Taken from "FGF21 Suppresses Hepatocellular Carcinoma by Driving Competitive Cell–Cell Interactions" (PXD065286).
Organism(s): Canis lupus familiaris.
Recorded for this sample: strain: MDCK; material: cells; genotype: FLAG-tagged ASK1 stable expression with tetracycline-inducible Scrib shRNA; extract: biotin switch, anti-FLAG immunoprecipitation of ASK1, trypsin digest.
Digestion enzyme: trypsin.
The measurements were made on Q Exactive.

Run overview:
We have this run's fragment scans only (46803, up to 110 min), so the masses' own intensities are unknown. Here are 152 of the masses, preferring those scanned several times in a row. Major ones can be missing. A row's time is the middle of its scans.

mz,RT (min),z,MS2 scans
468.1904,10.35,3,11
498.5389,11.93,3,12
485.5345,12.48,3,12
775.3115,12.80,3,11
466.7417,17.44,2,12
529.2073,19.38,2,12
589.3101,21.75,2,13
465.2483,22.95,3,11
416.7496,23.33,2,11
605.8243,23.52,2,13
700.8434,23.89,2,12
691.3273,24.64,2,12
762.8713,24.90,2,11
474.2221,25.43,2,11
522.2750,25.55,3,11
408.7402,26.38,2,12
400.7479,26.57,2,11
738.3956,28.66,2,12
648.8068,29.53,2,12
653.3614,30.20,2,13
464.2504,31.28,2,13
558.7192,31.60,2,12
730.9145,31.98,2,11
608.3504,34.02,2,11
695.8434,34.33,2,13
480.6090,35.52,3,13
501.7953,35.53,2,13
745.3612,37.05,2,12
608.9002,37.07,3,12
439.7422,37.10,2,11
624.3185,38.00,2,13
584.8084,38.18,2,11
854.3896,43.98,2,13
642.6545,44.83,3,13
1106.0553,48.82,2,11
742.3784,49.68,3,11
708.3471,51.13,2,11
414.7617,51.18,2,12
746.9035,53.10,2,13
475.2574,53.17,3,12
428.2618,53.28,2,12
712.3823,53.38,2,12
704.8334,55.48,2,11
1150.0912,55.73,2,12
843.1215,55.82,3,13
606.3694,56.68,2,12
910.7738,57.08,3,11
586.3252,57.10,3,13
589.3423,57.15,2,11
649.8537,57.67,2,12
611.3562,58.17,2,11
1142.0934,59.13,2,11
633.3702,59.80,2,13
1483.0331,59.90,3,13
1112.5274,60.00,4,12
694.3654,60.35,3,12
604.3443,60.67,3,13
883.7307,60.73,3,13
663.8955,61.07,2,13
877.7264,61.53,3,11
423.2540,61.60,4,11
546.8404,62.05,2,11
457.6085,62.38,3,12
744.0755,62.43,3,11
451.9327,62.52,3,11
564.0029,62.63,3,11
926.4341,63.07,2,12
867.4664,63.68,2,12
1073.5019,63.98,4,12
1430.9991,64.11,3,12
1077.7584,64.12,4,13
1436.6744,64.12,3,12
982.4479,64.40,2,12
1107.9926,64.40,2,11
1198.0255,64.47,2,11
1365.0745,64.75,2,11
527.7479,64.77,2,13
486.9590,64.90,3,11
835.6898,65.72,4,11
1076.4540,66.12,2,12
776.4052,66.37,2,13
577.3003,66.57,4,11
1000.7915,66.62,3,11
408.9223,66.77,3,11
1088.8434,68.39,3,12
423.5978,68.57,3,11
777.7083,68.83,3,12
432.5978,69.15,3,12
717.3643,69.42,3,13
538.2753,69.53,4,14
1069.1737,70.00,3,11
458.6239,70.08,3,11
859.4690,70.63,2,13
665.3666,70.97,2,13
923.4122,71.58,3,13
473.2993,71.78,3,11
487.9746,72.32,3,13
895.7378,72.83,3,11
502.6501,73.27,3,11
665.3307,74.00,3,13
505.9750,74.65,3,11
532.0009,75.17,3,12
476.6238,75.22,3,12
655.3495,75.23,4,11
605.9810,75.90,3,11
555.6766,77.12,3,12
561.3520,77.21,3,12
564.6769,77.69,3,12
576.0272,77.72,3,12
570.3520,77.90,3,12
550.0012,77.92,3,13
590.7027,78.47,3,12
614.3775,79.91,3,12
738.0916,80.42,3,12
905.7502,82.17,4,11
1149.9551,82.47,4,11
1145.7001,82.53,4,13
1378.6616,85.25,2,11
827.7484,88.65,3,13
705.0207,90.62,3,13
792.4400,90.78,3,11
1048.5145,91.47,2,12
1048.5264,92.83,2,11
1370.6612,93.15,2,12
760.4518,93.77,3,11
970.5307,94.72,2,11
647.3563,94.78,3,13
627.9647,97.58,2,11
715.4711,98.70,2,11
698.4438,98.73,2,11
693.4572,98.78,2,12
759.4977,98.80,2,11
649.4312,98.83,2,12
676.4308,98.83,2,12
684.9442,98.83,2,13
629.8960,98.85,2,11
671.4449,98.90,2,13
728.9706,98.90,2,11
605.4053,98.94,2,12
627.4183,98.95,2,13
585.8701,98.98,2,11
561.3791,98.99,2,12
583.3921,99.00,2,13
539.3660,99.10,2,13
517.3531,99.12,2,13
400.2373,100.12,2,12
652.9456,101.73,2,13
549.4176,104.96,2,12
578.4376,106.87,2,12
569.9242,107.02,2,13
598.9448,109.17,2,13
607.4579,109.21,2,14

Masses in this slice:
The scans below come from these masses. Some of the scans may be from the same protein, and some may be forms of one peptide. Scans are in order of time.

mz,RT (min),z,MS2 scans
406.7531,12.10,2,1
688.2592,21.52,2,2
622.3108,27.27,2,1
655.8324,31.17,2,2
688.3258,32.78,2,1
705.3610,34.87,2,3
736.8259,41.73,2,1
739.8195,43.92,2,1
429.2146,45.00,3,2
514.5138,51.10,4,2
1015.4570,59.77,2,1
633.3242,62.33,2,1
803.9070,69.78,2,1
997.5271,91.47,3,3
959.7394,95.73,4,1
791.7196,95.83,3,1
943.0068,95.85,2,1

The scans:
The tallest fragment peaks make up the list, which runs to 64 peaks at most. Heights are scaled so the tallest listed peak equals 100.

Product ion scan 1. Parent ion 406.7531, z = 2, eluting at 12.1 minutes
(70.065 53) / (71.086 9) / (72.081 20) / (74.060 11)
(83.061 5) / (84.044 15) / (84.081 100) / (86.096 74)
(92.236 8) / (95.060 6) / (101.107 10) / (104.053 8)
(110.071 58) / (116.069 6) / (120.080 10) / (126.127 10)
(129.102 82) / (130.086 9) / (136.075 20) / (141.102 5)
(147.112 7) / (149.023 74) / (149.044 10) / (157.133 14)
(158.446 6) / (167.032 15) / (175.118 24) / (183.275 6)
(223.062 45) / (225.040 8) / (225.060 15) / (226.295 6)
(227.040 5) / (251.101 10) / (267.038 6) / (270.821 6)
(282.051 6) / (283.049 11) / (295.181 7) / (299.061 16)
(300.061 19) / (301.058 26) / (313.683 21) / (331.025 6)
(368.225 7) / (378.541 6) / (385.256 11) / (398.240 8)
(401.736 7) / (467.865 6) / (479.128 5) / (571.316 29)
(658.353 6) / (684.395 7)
Candidate: KLGEPIR (good)
What each peak is: 70.065 = Imm-P, 84.044 = Imm-E-18, 84.081 = Imm-K-17, 86.096 = Imm-L/I, 101.107 = a1, 175.118 = y1, 368.225 = y3-17, 385.256 = y3, 398.240 = precursor-17(2+), 571.316 = y5, 684.395 = y6

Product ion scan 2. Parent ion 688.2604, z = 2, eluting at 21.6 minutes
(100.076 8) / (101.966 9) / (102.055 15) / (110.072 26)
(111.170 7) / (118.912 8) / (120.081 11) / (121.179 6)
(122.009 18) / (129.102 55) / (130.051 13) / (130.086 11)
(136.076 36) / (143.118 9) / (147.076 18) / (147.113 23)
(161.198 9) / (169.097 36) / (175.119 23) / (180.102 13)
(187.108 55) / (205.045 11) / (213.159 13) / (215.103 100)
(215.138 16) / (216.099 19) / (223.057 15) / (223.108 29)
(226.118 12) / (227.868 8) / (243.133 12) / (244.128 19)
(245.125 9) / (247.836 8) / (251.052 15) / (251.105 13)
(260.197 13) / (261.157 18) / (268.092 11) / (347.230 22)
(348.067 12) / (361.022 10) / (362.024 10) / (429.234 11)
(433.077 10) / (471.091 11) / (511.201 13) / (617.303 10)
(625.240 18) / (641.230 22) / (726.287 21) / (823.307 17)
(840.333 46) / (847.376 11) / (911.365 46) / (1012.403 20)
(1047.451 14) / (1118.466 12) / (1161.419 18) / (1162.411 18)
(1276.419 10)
Candidate: VDC[+45.9877]TANTNTC[+45.9877]NK (good)
What each peak is: 129.102 = y1-18, 130.086 = y1-17, 147.113 = y1, 187.108 = a2, 215.103 = b2, 244.128 = y2-17, 261.157 = y2, 511.201 = y4, 625.240 = y5, 726.287 = y6, 823.307 = y7-17, 840.333 = y7, 911.365 = y8, 1012.403 = y9, 1161.419 = y10, 1276.419 = y11

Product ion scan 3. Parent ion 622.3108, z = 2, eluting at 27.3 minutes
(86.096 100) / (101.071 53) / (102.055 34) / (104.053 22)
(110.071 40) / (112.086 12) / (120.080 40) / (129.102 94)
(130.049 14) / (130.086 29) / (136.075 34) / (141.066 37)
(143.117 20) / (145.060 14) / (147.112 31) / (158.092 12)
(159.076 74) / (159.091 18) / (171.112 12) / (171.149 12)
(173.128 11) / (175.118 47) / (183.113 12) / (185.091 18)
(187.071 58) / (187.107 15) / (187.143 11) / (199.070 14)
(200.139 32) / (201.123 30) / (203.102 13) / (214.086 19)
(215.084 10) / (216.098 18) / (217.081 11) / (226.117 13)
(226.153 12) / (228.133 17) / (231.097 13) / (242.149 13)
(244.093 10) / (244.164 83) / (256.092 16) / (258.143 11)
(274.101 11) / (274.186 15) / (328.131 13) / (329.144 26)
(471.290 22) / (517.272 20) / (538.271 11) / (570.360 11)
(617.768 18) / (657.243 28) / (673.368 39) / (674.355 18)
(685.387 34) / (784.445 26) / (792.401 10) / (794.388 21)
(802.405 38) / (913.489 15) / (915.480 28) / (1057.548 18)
Candidate: GEGSEVDVNLPK (firm)
What each peak is: 86.096 = Imm-L/I, 102.055 = Imm-E, 129.102 = y1-18, 130.086 = y1-17, 147.112 = y1, 159.076 = a2, 187.071 = b2, 216.098 = a3, 226.153 = y2-18, 244.093 = b3, 244.164 = y2, 256.092 = int. EGS-18, 274.101 = int. EGS, 329.144 = int. DVN, 471.290 = y4, 570.360 = y5, 685.387 = y6, 784.445 = y7, 913.489 = y8, 1057.548 = y10

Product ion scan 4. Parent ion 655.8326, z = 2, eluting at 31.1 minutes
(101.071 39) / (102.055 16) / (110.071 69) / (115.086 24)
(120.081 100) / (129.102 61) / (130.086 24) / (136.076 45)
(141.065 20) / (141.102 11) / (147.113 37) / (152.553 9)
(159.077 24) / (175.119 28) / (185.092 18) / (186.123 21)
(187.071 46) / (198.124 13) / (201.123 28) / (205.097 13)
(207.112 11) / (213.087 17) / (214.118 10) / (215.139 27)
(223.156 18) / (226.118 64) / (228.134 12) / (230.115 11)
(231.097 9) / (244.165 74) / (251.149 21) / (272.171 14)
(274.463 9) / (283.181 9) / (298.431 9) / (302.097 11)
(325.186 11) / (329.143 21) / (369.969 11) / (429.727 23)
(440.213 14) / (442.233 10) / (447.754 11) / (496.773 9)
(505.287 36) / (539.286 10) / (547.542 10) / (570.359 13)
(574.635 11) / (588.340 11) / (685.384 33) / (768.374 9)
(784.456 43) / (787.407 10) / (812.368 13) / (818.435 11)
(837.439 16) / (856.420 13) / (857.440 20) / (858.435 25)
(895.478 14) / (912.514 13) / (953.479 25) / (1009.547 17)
Candidate: GEDPQVDVNLPK (firm)
What each peak is: 101.071 = Imm-Q, 102.055 = Imm-E, 129.102 = y1-18, 130.086 = y1-17, 147.113 = y1, 159.077 = a2, 187.071 = b2, 244.165 = y2, 302.097 = b3, 325.186 = int. PQV, 329.143 = int. DVN, 440.213 = int. DPQV, 442.233 = int. QVDV, 447.754 = y8-18(2+), 496.773 = y9-17(2+), 505.287 = y9(2+), 570.359 = y5, 685.384 = y6, 784.456 = y7, 895.478 = y8-17, 912.514 = y8

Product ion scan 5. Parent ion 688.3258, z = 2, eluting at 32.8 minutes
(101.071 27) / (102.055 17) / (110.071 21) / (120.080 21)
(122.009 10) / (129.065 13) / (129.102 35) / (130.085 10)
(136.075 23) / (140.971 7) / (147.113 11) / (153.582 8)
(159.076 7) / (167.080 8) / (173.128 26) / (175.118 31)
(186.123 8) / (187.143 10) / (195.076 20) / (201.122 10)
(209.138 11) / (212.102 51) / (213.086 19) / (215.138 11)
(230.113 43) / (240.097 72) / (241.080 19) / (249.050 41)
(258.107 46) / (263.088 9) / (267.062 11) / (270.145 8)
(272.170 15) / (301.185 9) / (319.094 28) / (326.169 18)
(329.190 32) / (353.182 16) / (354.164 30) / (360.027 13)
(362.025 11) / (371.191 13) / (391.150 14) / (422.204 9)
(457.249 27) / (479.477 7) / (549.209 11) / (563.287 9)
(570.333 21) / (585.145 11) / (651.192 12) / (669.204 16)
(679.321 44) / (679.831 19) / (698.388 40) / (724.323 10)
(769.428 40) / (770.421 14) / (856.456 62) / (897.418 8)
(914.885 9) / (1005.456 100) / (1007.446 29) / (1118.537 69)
Candidate: QEIC[+45.9877]SAQIQGPR (good)
What each peak is: 101.071 = a1, 102.055 = Imm-E, 159.076 = int. SA, 175.118 = y1, 230.113 = a2, 240.097 = b2-18, 241.080 = b2-17, 258.107 = b2, 263.088 = int. IC[+45.9877], 272.170 = y2, 329.190 = y3, 353.182 = b3-18, 354.164 = b3-17, 371.191 = b3, 457.249 = y4, 570.333 = y5, 679.321 = precursor-18(2+), 698.388 = y6, 769.428 = y7, 856.456 = y8, 1005.456 = y9, 1118.537 = y10

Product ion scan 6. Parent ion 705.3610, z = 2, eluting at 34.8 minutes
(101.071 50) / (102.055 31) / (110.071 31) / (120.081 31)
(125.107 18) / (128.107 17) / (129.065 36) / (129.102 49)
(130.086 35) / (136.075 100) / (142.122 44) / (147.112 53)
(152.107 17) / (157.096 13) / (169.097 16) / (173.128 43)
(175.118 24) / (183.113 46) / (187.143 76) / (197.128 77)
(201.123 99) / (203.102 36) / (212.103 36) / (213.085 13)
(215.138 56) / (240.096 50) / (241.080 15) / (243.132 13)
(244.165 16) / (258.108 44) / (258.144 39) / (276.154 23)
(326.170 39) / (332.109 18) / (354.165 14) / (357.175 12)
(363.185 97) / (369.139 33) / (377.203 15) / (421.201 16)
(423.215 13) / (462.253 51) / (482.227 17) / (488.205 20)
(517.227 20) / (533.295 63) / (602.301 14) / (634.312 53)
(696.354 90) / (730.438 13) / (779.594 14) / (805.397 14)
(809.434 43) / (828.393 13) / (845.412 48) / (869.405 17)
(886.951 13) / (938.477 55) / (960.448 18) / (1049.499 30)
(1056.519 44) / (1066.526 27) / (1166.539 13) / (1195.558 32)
Candidate: LTEQELYAVSEK (firm)
What each peak is: 101.071 = Imm-Q, 102.055 = Imm-E, 129.102 = y1-18, 130.086 = y1-17, 136.075 = Imm-Y, 147.112 = y1, 187.143 = a2, 197.128 = b2-18, 215.138 = b2, 240.096 = int. EQ-18, 243.132 = int. EL, 258.108 = int. EQ, 258.144 = y2-18, 276.154 = y2, 326.170 = b3-18, 363.185 = y3, 462.253 = y4, 533.295 = y5, 696.354 = y6, 809.434 = y7, 938.477 = y8, 1049.499 = y9-17, 1066.526 = y9

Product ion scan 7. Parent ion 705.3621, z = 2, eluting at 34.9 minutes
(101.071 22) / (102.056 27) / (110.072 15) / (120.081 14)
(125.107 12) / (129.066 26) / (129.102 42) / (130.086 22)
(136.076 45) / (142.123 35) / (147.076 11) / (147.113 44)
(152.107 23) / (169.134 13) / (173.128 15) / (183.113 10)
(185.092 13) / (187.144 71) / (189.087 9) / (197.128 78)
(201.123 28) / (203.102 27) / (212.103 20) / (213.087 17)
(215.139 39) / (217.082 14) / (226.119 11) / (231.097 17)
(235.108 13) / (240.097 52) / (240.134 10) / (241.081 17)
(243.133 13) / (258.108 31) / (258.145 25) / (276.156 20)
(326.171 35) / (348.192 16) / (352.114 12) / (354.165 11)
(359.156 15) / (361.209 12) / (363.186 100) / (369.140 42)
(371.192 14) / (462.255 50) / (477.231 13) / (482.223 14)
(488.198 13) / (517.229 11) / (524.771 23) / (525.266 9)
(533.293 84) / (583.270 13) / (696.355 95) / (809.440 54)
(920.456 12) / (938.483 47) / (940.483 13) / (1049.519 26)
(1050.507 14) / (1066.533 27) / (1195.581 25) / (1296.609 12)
Same precursor as scan 6 and at about the same time. Shared peaks include that scan's y2, y3, y4, y5, y6, y7, y8 and y9.
Candidate: LTEQELYAVSEK (firm)
What each peak is: 101.071 = Imm-Q, 102.056 = Imm-E, 129.102 = y1-18, 130.086 = y1-17, 136.076 = Imm-Y, 147.113 = y1, 187.144 = a2, 189.087 = int. SE-28, 197.128 = b2-18, 203.102 = int. TE-28, 213.087 = int. TE-18, 215.139 = b2, 217.082 = int. SE, 231.097 = int. TE, 235.108 = int. YA, 240.097 = int. EQ-18, 243.133 = int. EL, 258.108 = int. EQ, 258.145 = y2-18, 276.156 = y2, 326.171 = b3-18, 348.192 = int. LYA, 359.156 = int. TEQ, 363.186 = y3, 371.192 = int. QEL, 462.255 = y4, 477.231 = int. ELYA, 488.198 = int. TEQE, 524.771 = y9-18(2+), 525.266 = y9-17(2+), 533.293 = y5, 583.270 = b5-18, 696.355 = y6, 809.440 = y7, 938.483 = y8, 1049.519 = y9-17, 1066.533 = y9, 1195.581 = y10

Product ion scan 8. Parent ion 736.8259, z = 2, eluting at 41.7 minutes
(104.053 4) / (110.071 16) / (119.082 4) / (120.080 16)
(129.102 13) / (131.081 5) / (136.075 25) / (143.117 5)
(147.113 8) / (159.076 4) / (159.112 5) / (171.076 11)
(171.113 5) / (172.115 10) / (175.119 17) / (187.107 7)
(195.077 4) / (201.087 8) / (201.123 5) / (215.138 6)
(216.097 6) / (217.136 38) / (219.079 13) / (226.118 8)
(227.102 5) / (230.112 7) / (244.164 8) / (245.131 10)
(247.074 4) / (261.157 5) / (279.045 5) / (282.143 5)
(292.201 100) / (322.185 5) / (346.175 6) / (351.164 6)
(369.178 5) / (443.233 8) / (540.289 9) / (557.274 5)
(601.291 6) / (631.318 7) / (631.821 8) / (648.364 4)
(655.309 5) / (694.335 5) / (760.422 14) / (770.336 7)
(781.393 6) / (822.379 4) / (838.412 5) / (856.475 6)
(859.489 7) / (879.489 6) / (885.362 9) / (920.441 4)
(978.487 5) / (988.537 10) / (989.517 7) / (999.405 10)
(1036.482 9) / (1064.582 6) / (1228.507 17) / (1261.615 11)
Candidate: MITQNDDDAFFR (firm)
What each peak is: 104.053 = Imm-M, 120.080 = Imm-F, 175.119 = y1, 217.136 = a2, 245.131 = b2, 322.185 = y2, 346.175 = b3, 540.289 = y4, 655.309 = y5, 770.336 = y6, 885.362 = y7, 999.405 = y8, 1228.507 = y10

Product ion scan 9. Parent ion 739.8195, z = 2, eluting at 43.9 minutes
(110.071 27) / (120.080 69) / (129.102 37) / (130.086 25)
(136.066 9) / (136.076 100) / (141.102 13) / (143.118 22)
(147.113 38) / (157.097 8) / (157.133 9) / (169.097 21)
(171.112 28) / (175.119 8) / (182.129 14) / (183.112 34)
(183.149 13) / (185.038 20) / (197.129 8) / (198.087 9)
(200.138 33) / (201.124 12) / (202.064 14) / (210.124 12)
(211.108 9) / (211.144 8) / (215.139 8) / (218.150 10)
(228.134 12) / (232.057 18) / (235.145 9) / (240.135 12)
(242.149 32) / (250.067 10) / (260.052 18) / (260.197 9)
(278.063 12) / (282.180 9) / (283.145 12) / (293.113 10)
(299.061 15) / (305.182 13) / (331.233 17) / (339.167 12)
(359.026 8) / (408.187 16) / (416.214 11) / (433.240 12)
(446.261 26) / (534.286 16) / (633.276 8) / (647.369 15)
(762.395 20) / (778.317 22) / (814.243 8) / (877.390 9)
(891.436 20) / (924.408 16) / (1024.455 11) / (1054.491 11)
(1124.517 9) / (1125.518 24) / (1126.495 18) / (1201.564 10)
Candidate: QC[+45.9877]FYEDITQGTK (good)
What each peak is: 120.080 = Imm-F, 129.102 = y1-18, 130.086 = y1-17, 136.076 = Imm-Y, 147.113 = y1, 250.067 = a2, 260.052 = b2-18, 278.063 = b2, 305.182 = y3, 416.214 = y4-17, 433.240 = y4, 534.286 = y5, 647.369 = y6, 762.395 = y7, 814.243 = b6-18, 891.436 = y8, 1054.491 = y9, 1201.564 = y10
Likely interfering peptide: GLAITFVSDENDAK, charge 2, m/z 740.37; its peaks: 171.112 = b2, 218.150 = y2, 242.149 = b3, 778.317 = y7, 877.390 = y8, 1024.455 = y9

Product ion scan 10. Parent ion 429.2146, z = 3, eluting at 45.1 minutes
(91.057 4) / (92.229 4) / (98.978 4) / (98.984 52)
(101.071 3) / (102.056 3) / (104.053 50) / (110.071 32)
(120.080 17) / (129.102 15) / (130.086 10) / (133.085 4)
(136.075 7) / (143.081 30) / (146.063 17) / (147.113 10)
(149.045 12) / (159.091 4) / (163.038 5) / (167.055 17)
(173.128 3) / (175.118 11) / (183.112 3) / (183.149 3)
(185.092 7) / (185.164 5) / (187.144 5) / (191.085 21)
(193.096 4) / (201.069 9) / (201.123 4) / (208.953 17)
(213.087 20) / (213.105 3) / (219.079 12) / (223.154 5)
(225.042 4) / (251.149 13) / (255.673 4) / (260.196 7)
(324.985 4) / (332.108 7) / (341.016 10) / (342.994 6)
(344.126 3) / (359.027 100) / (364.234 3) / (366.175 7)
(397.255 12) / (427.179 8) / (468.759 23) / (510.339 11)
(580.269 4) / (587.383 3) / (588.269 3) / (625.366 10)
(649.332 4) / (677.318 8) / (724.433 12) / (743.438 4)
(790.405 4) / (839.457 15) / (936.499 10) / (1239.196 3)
Candidate: MSMPDVDLHLK (firm)
What each peak is: 104.053 = Imm-M, 110.071 = Imm-H, 129.102 = y1-18, 130.086 = y1-17, 147.113 = y1, 191.085 = a2, 201.069 = b2-18, 219.079 = b2, 255.673 = y4(2+), 260.196 = y2, 332.108 = b3-18, 344.126 = int. MPD, 364.234 = int. LHL, 366.175 = int. DLH, 397.255 = y3, 427.179 = int. PDVD, 468.759 = y8(2+), 510.339 = y4, 625.366 = y5, 724.433 = y6, 839.457 = y7

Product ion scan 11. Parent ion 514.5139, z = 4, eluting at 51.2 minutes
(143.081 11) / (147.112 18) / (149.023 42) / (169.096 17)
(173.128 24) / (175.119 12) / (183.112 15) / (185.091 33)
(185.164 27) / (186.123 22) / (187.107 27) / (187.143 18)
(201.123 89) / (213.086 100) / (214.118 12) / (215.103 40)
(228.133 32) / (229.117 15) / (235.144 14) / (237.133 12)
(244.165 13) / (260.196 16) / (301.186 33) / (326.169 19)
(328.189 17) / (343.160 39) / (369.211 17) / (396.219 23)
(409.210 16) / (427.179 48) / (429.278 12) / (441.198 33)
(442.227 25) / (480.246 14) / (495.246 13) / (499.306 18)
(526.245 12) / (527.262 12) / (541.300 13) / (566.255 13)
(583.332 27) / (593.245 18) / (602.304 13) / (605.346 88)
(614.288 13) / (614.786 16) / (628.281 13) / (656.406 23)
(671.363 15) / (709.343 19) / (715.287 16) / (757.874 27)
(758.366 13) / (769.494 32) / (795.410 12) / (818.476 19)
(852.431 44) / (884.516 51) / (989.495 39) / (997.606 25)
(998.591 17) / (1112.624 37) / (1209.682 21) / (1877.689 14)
Candidate: VDINVPDVDVHGPDWHLK (firm)
What each peak is: 147.112 = y1, 187.107 = a2, 215.103 = b2, 260.196 = y2, 328.189 = b3, 343.160 = int. DIN, 427.179 = int. PDVD, 442.227 = b4, 495.246 = y8(2+), 526.245 = int. PDVDV, 541.300 = b5, 583.332 = y4, 602.304 = b11(2+), 709.343 = y12(2+), 757.874 = y13(2+), 795.410 = y6, 852.431 = b8, 989.495 = y8

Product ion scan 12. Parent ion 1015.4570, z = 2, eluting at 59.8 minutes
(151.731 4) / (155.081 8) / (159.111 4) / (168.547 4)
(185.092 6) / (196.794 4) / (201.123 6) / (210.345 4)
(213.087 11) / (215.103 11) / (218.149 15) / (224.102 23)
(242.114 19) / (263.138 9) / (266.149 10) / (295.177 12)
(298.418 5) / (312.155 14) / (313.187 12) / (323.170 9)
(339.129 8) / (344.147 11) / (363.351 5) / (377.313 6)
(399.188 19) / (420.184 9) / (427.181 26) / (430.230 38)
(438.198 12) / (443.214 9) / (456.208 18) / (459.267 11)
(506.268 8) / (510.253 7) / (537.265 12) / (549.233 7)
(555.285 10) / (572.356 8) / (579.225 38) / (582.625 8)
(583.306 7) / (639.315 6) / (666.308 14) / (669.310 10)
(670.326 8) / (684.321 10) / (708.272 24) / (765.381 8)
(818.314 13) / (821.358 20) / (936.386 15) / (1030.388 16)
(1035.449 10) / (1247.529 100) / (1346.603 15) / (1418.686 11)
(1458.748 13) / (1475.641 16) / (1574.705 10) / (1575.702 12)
Candidate: GPSVDVEVPDVDLEC[+45.9877]PDAK (good)
What each peak is: 155.081 = b2, 185.092 = int. PS, 201.123 = y2-17, 213.087 = int. PD, 215.103 = int. VD, 218.149 = y2, 224.102 = b3-18, 242.114 = b3, 312.155 = int. VPD, 323.170 = b4-18, 344.147 = int. DVE, 399.188 = int. PSVD, 427.181 = int. PDVD, 430.230 = y4, 438.198 = b5-18, 443.214 = int. VDVE, 456.208 = b5, 537.265 = b6-18, 555.285 = b6, 579.225 = y5, 666.308 = b7-18, 669.310 = int. PDVDLE, 684.321 = b7, 708.272 = y6, 765.381 = b8-18, 821.358 = y7, 936.386 = y8, 1035.449 = y9, 1247.529 = y11, 1346.603 = y12, 1475.641 = y13, 1574.705 = y14, 1575.702 = y14 13C

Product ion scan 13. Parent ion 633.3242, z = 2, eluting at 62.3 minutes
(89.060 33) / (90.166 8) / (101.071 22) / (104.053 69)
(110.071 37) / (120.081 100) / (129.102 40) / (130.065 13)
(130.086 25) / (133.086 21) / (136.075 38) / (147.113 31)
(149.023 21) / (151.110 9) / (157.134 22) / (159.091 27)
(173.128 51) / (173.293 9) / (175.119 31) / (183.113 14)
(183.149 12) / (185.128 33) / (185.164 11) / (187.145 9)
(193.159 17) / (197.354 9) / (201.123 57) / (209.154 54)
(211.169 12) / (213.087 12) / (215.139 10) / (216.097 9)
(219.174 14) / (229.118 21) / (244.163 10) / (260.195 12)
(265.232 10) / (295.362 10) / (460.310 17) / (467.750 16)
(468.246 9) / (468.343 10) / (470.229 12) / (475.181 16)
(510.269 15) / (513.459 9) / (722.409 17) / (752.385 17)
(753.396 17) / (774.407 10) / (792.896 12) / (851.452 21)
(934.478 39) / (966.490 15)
Candidate: ISMPDFDLSLK (firm)
What each peak is: 104.053 = Imm-M, 120.081 = Imm-F, 129.102 = y1-18, 130.086 = y1-17, 147.113 = y1, 173.128 = a2, 183.113 = b2-18, 201.123 = b2, 260.195 = y2, 460.310 = y4, 467.750 = y8(2+), 475.181 = int. PDFD, 722.409 = y6, 934.478 = y8

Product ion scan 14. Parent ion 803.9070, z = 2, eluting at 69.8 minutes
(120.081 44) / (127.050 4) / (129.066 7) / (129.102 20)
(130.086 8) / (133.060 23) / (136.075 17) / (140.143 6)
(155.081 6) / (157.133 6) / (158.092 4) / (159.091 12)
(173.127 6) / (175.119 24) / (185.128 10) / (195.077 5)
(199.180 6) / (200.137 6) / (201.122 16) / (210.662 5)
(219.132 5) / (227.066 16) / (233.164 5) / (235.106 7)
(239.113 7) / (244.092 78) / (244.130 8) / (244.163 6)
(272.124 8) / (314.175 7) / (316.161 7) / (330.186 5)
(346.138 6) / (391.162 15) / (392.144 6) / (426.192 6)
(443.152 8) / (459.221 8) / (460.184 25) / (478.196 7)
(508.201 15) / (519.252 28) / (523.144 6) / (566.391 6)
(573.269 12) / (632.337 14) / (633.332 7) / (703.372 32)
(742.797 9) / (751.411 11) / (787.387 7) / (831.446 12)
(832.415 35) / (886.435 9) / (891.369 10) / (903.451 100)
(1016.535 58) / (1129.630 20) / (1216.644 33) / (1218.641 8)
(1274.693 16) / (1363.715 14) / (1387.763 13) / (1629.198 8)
Candidate: DQFSLLAEAISQER (firm)
What each peak is: 120.081 = Imm-F, 157.133 = int. LA-28, 158.092 = y1-17, 173.127 = int. SL-28, 175.119 = y1, 185.128 = int. LA, 201.122 = int. SL, 227.066 = b2-17, 235.106 = int. FS, 244.092 = b2, 272.124 = int. AEA, 391.162 = b3, 460.184 = b4-18, 478.196 = b4, 519.252 = y4, 573.269 = b5-18, 632.337 = y5, 703.372 = y6, 832.415 = y7, 886.435 = b8-18, 903.451 = y8, 1016.535 = y9, 1216.644 = y11, 1363.715 = y12

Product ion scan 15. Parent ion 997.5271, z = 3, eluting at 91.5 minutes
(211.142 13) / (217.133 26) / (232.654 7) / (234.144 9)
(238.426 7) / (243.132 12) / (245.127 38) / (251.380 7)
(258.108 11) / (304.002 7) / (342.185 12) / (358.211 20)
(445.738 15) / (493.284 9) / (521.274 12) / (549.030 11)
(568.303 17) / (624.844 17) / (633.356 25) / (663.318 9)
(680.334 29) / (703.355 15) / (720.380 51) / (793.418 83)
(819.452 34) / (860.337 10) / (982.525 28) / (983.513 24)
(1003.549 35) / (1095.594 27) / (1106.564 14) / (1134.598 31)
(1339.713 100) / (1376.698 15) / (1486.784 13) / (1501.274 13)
Candidate: VNEHSLLPLMLEQFPFLYVSGQTLSK (firm)
What each peak is: 211.142 = int. LP, 217.133 = int. FP-28, 234.144 = y2, 243.132 = int. LE, 245.127 = int. FP, 258.108 = int. EQ, 342.185 = int. PLM, 358.211 = int. LML, 445.738 = b8(2+), 493.284 = b9-18(2+), 521.274 = int. PFLY, 633.356 = y6, 663.318 = b6-17, 680.334 = b6, 703.355 = y7-17, 720.380 = y7, 793.418 = b7, 819.452 = y8, 982.525 = y9, 1003.549 = b9, 1095.594 = y10, 1134.598 = b10, 1339.713 = y12, 1376.698 = b12, 1486.784 = y13

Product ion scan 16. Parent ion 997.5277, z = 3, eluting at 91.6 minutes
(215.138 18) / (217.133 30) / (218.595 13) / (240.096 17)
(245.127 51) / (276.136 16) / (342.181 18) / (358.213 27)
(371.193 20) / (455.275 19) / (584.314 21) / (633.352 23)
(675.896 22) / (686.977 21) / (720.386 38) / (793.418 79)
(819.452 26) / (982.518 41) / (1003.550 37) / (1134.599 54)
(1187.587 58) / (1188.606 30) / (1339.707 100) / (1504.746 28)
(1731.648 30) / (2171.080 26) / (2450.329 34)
Same precursor as scan 15 and at about the same time. The peaks in common include scan 15's b7, b9, b10, y6, y7, y8, y9 and y12.
Candidate: VNEHSLLPLMLEQFPFLYVSGQTLSK (good)
What each peak is: 215.138 = int. TL, 217.133 = int. FP-28, 245.127 = int. FP, 342.181 = int. PLM, 358.213 = int. LML, 371.193 = int. LEQ, 633.352 = y6, 720.386 = y7, 793.418 = b7, 819.452 = y8, 982.518 = y9, 1003.550 = b9, 1134.599 = b10, 1339.707 = y12

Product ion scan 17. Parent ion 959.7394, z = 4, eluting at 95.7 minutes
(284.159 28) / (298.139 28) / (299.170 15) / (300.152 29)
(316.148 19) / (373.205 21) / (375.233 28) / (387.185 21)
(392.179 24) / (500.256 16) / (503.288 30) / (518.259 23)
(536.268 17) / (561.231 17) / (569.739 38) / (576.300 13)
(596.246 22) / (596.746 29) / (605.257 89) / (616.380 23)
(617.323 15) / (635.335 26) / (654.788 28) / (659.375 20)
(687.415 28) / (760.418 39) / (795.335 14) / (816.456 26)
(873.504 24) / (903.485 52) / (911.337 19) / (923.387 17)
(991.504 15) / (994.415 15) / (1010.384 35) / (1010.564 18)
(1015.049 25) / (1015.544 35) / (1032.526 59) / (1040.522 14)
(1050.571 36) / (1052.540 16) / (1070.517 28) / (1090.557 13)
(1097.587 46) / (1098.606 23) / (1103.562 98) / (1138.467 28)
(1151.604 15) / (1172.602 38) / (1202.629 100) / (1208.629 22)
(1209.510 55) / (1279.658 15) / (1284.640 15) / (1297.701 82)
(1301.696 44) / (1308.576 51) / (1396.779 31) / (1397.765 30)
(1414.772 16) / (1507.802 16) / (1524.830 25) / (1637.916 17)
Candidate: SQEDEAHNVQAVIDSLALDYLQVSLSHITGENIVK (good)
What each peak is: 298.139 = int. IDS-18, 299.170 = int. VQA, 300.152 = int. ALD, 316.148 = int. IDS, 387.185 = int. DSLA, 392.179 = int. LDY, 561.231 = b10-17(2+), 569.739 = b10(2+), 596.246 = b11-18(2+), 596.746 = b11-17(2+), 605.257 = b11(2+), 654.788 = b12(2+), 659.375 = y6, 760.418 = y7, 873.504 = y8, 911.337 = b8, 1010.564 = y9, 1015.049 = y18(2+), 1015.544 = y18(2+) 13C, 1050.571 = y19(2+), 1097.587 = y10, 1098.606 = y20-17(2+), 1138.467 = b10, 1209.510 = b11, 1297.701 = y12, 1308.576 = b12, 1396.779 = y13, 1507.802 = y14-17, 1524.830 = y14, 1637.916 = y15
Likely interfering peptide: TTVAYVINEASQGQLVVAESEALQSLR, charge 3, m/z 959.50; its peaks: 373.205 = b4, 375.233 = y3, 503.288 = y4, 536.268 = b5, 616.380 = y5, 635.335 = b6, 687.415 = y6, 816.456 = y7, 903.485 = y8, 991.504 = b9, 1032.526 = y9, 1103.562 = y10, 1202.629 = y11, 1301.696 = y12

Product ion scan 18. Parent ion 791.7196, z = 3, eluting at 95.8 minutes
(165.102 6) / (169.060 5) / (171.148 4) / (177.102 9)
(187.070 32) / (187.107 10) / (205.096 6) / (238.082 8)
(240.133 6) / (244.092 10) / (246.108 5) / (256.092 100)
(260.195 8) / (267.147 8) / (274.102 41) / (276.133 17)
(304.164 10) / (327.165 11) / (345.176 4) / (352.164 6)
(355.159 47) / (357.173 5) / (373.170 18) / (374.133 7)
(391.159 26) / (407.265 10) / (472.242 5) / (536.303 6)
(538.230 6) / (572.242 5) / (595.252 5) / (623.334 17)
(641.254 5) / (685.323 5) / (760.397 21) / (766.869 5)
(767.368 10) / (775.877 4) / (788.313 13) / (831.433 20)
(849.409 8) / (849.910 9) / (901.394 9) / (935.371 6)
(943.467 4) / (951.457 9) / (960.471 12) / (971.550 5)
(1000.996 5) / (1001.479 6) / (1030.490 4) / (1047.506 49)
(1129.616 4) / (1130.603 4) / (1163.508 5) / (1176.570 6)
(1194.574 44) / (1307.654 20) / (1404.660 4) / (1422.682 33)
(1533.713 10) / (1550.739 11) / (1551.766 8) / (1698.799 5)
Candidate: DASVVGFFQDLFSEAHSEFLK (firm)
What each peak is: 169.060 = b2-18, 177.102 = int. GF-28, 187.070 = b2, 187.107 = int. SV, 205.096 = int. GF, 244.092 = int. QD, 246.108 = a3, 256.092 = b3-18, 260.195 = y2, 274.102 = b3, 276.133 = int. FQ, 304.164 = int. VGF, 345.176 = a4, 352.164 = int. GFF, 355.159 = b4-18, 357.173 = int. QDL, 373.170 = b4, 391.159 = int. FQD, 407.265 = y3, 472.242 = b5, 536.303 = y4, 538.230 = int. FFQD, 623.334 = y5, 760.397 = y6, 766.869 = y13-18(2+), 767.368 = y13-17(2+), 775.877 = y13(2+), 831.433 = y7, 849.409 = y14(2+), 849.910 = y14(2+) 13C, 951.457 = b9, 960.471 = y8, 1000.996 = y17(2+), 1030.490 = y9-17, 1047.506 = y9, 1176.570 = y10-18, 1194.574 = y10, 1307.654 = y11, 1404.660 = y12-18, 1422.682 = y12, 1533.713 = y13-17, 1550.739 = y13

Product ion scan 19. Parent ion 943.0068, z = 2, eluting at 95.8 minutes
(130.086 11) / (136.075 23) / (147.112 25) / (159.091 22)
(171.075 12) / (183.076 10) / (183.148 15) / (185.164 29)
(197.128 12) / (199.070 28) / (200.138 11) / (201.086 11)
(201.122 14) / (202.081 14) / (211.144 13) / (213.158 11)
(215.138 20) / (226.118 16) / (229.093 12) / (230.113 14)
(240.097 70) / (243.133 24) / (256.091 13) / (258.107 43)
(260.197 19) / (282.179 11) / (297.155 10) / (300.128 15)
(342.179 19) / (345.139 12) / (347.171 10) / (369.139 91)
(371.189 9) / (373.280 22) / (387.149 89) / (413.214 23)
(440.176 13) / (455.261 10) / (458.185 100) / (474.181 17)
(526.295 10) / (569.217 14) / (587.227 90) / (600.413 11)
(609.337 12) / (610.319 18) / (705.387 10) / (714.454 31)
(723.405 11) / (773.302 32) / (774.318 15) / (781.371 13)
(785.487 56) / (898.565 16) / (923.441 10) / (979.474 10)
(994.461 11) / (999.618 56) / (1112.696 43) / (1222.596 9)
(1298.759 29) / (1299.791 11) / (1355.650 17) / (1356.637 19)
Candidate: (ac)-AGSEAEWITIANNLLLK (firm)
What each peak is: 130.086 = y1-17, 147.112 = y1, 159.091 = Imm-W, 171.075 = b2, 183.076 = int. EA-18, 197.128 = int. IT-18, 201.086 = int. EA, 215.138 = int. IT, 229.093 = int. NN, 230.113 = a3, 240.097 = b3-18, 258.107 = b3, 260.197 = y2, 300.128 = int. ANN, 345.139 = int. GSEA, 369.139 = b4-18, 373.280 = y3, 387.149 = b4, 413.214 = int. IANN, 440.176 = b5-18, 455.261 = int. NNLL, 458.185 = b5, 569.217 = b6-18, 587.227 = b6, 600.413 = y5, 714.454 = y6, 773.302 = b7, 785.487 = y7, 898.565 = y8, 999.618 = y9, 1112.696 = y10, 1298.759 = y11

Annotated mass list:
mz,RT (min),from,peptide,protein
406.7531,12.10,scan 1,KLGEPIR,CEP95
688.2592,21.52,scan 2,VDC[+45.9877]TANTNTC[+45.9877]NK,PDIA3
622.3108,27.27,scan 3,GEGSEVDVNLPK,AHNAK
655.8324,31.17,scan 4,GEDPQVDVNLPK,AHNAK
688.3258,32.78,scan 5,QEIC[+45.9877]SAQIQGPR,CEP95
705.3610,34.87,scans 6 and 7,LTEQELYAVSEK,CEP95
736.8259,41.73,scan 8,MITQNDDDAFFR,CEP95
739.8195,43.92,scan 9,QC[+45.9877]FYEDITQGTK,TMED7
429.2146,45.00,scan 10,MSMPDVDLHLK,AHNAK
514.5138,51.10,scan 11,VDINVPDVDVHGPDWHLK,AHNAK
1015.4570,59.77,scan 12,GPSVDVEVPDVDLEC[+45.9877]PDAK,AHNAK
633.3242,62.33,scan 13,ISMPDFDLSLK,AHNAK
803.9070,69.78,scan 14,DQFSLLAEAISQER,CEP95
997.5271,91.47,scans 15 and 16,VNEHSLLPLMLEQFPFLYVSGQTLSK,CEP95
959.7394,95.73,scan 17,SQEDEAHNVQAVIDSLALDYLQVSLSHITGENIVK,CEP95
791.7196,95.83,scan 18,DASVVGFFQDLFSEAHSEFLK,PDIA3
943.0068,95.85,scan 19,(ac)-AGSEAEWITIANNLLLK,CEP95

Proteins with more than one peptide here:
- Scans 1, 5, 6, 7, 8, 14, 15, 16, 17 and 19: 8 peptides of Centrosomal protein 95 (CEP95, A0A8C0NLB4). These scans cover residues 2-18, 57-91, 249-255, 318-329, 360-371, 555-580, 733-746 and 781-792 of its 816 residues.
- Scans 2 and 18: 2 peptides of Protein disulfide-isomerase (PDIA3, A0A8C0NPX9). These scans cover residues 83-94 and 153-173 of its 505 residues.
- Scans 3, 4, 10, 11, 12 and 13: 6 peptides of AHNAK nucleoprotein (AHNAK, A0A8C0MJ24). These scans cover residues 1012-1023, 1187-1197, 2006-2024, 2998-3015, 3287-3298 and 4581-4591 of its 6134 residues.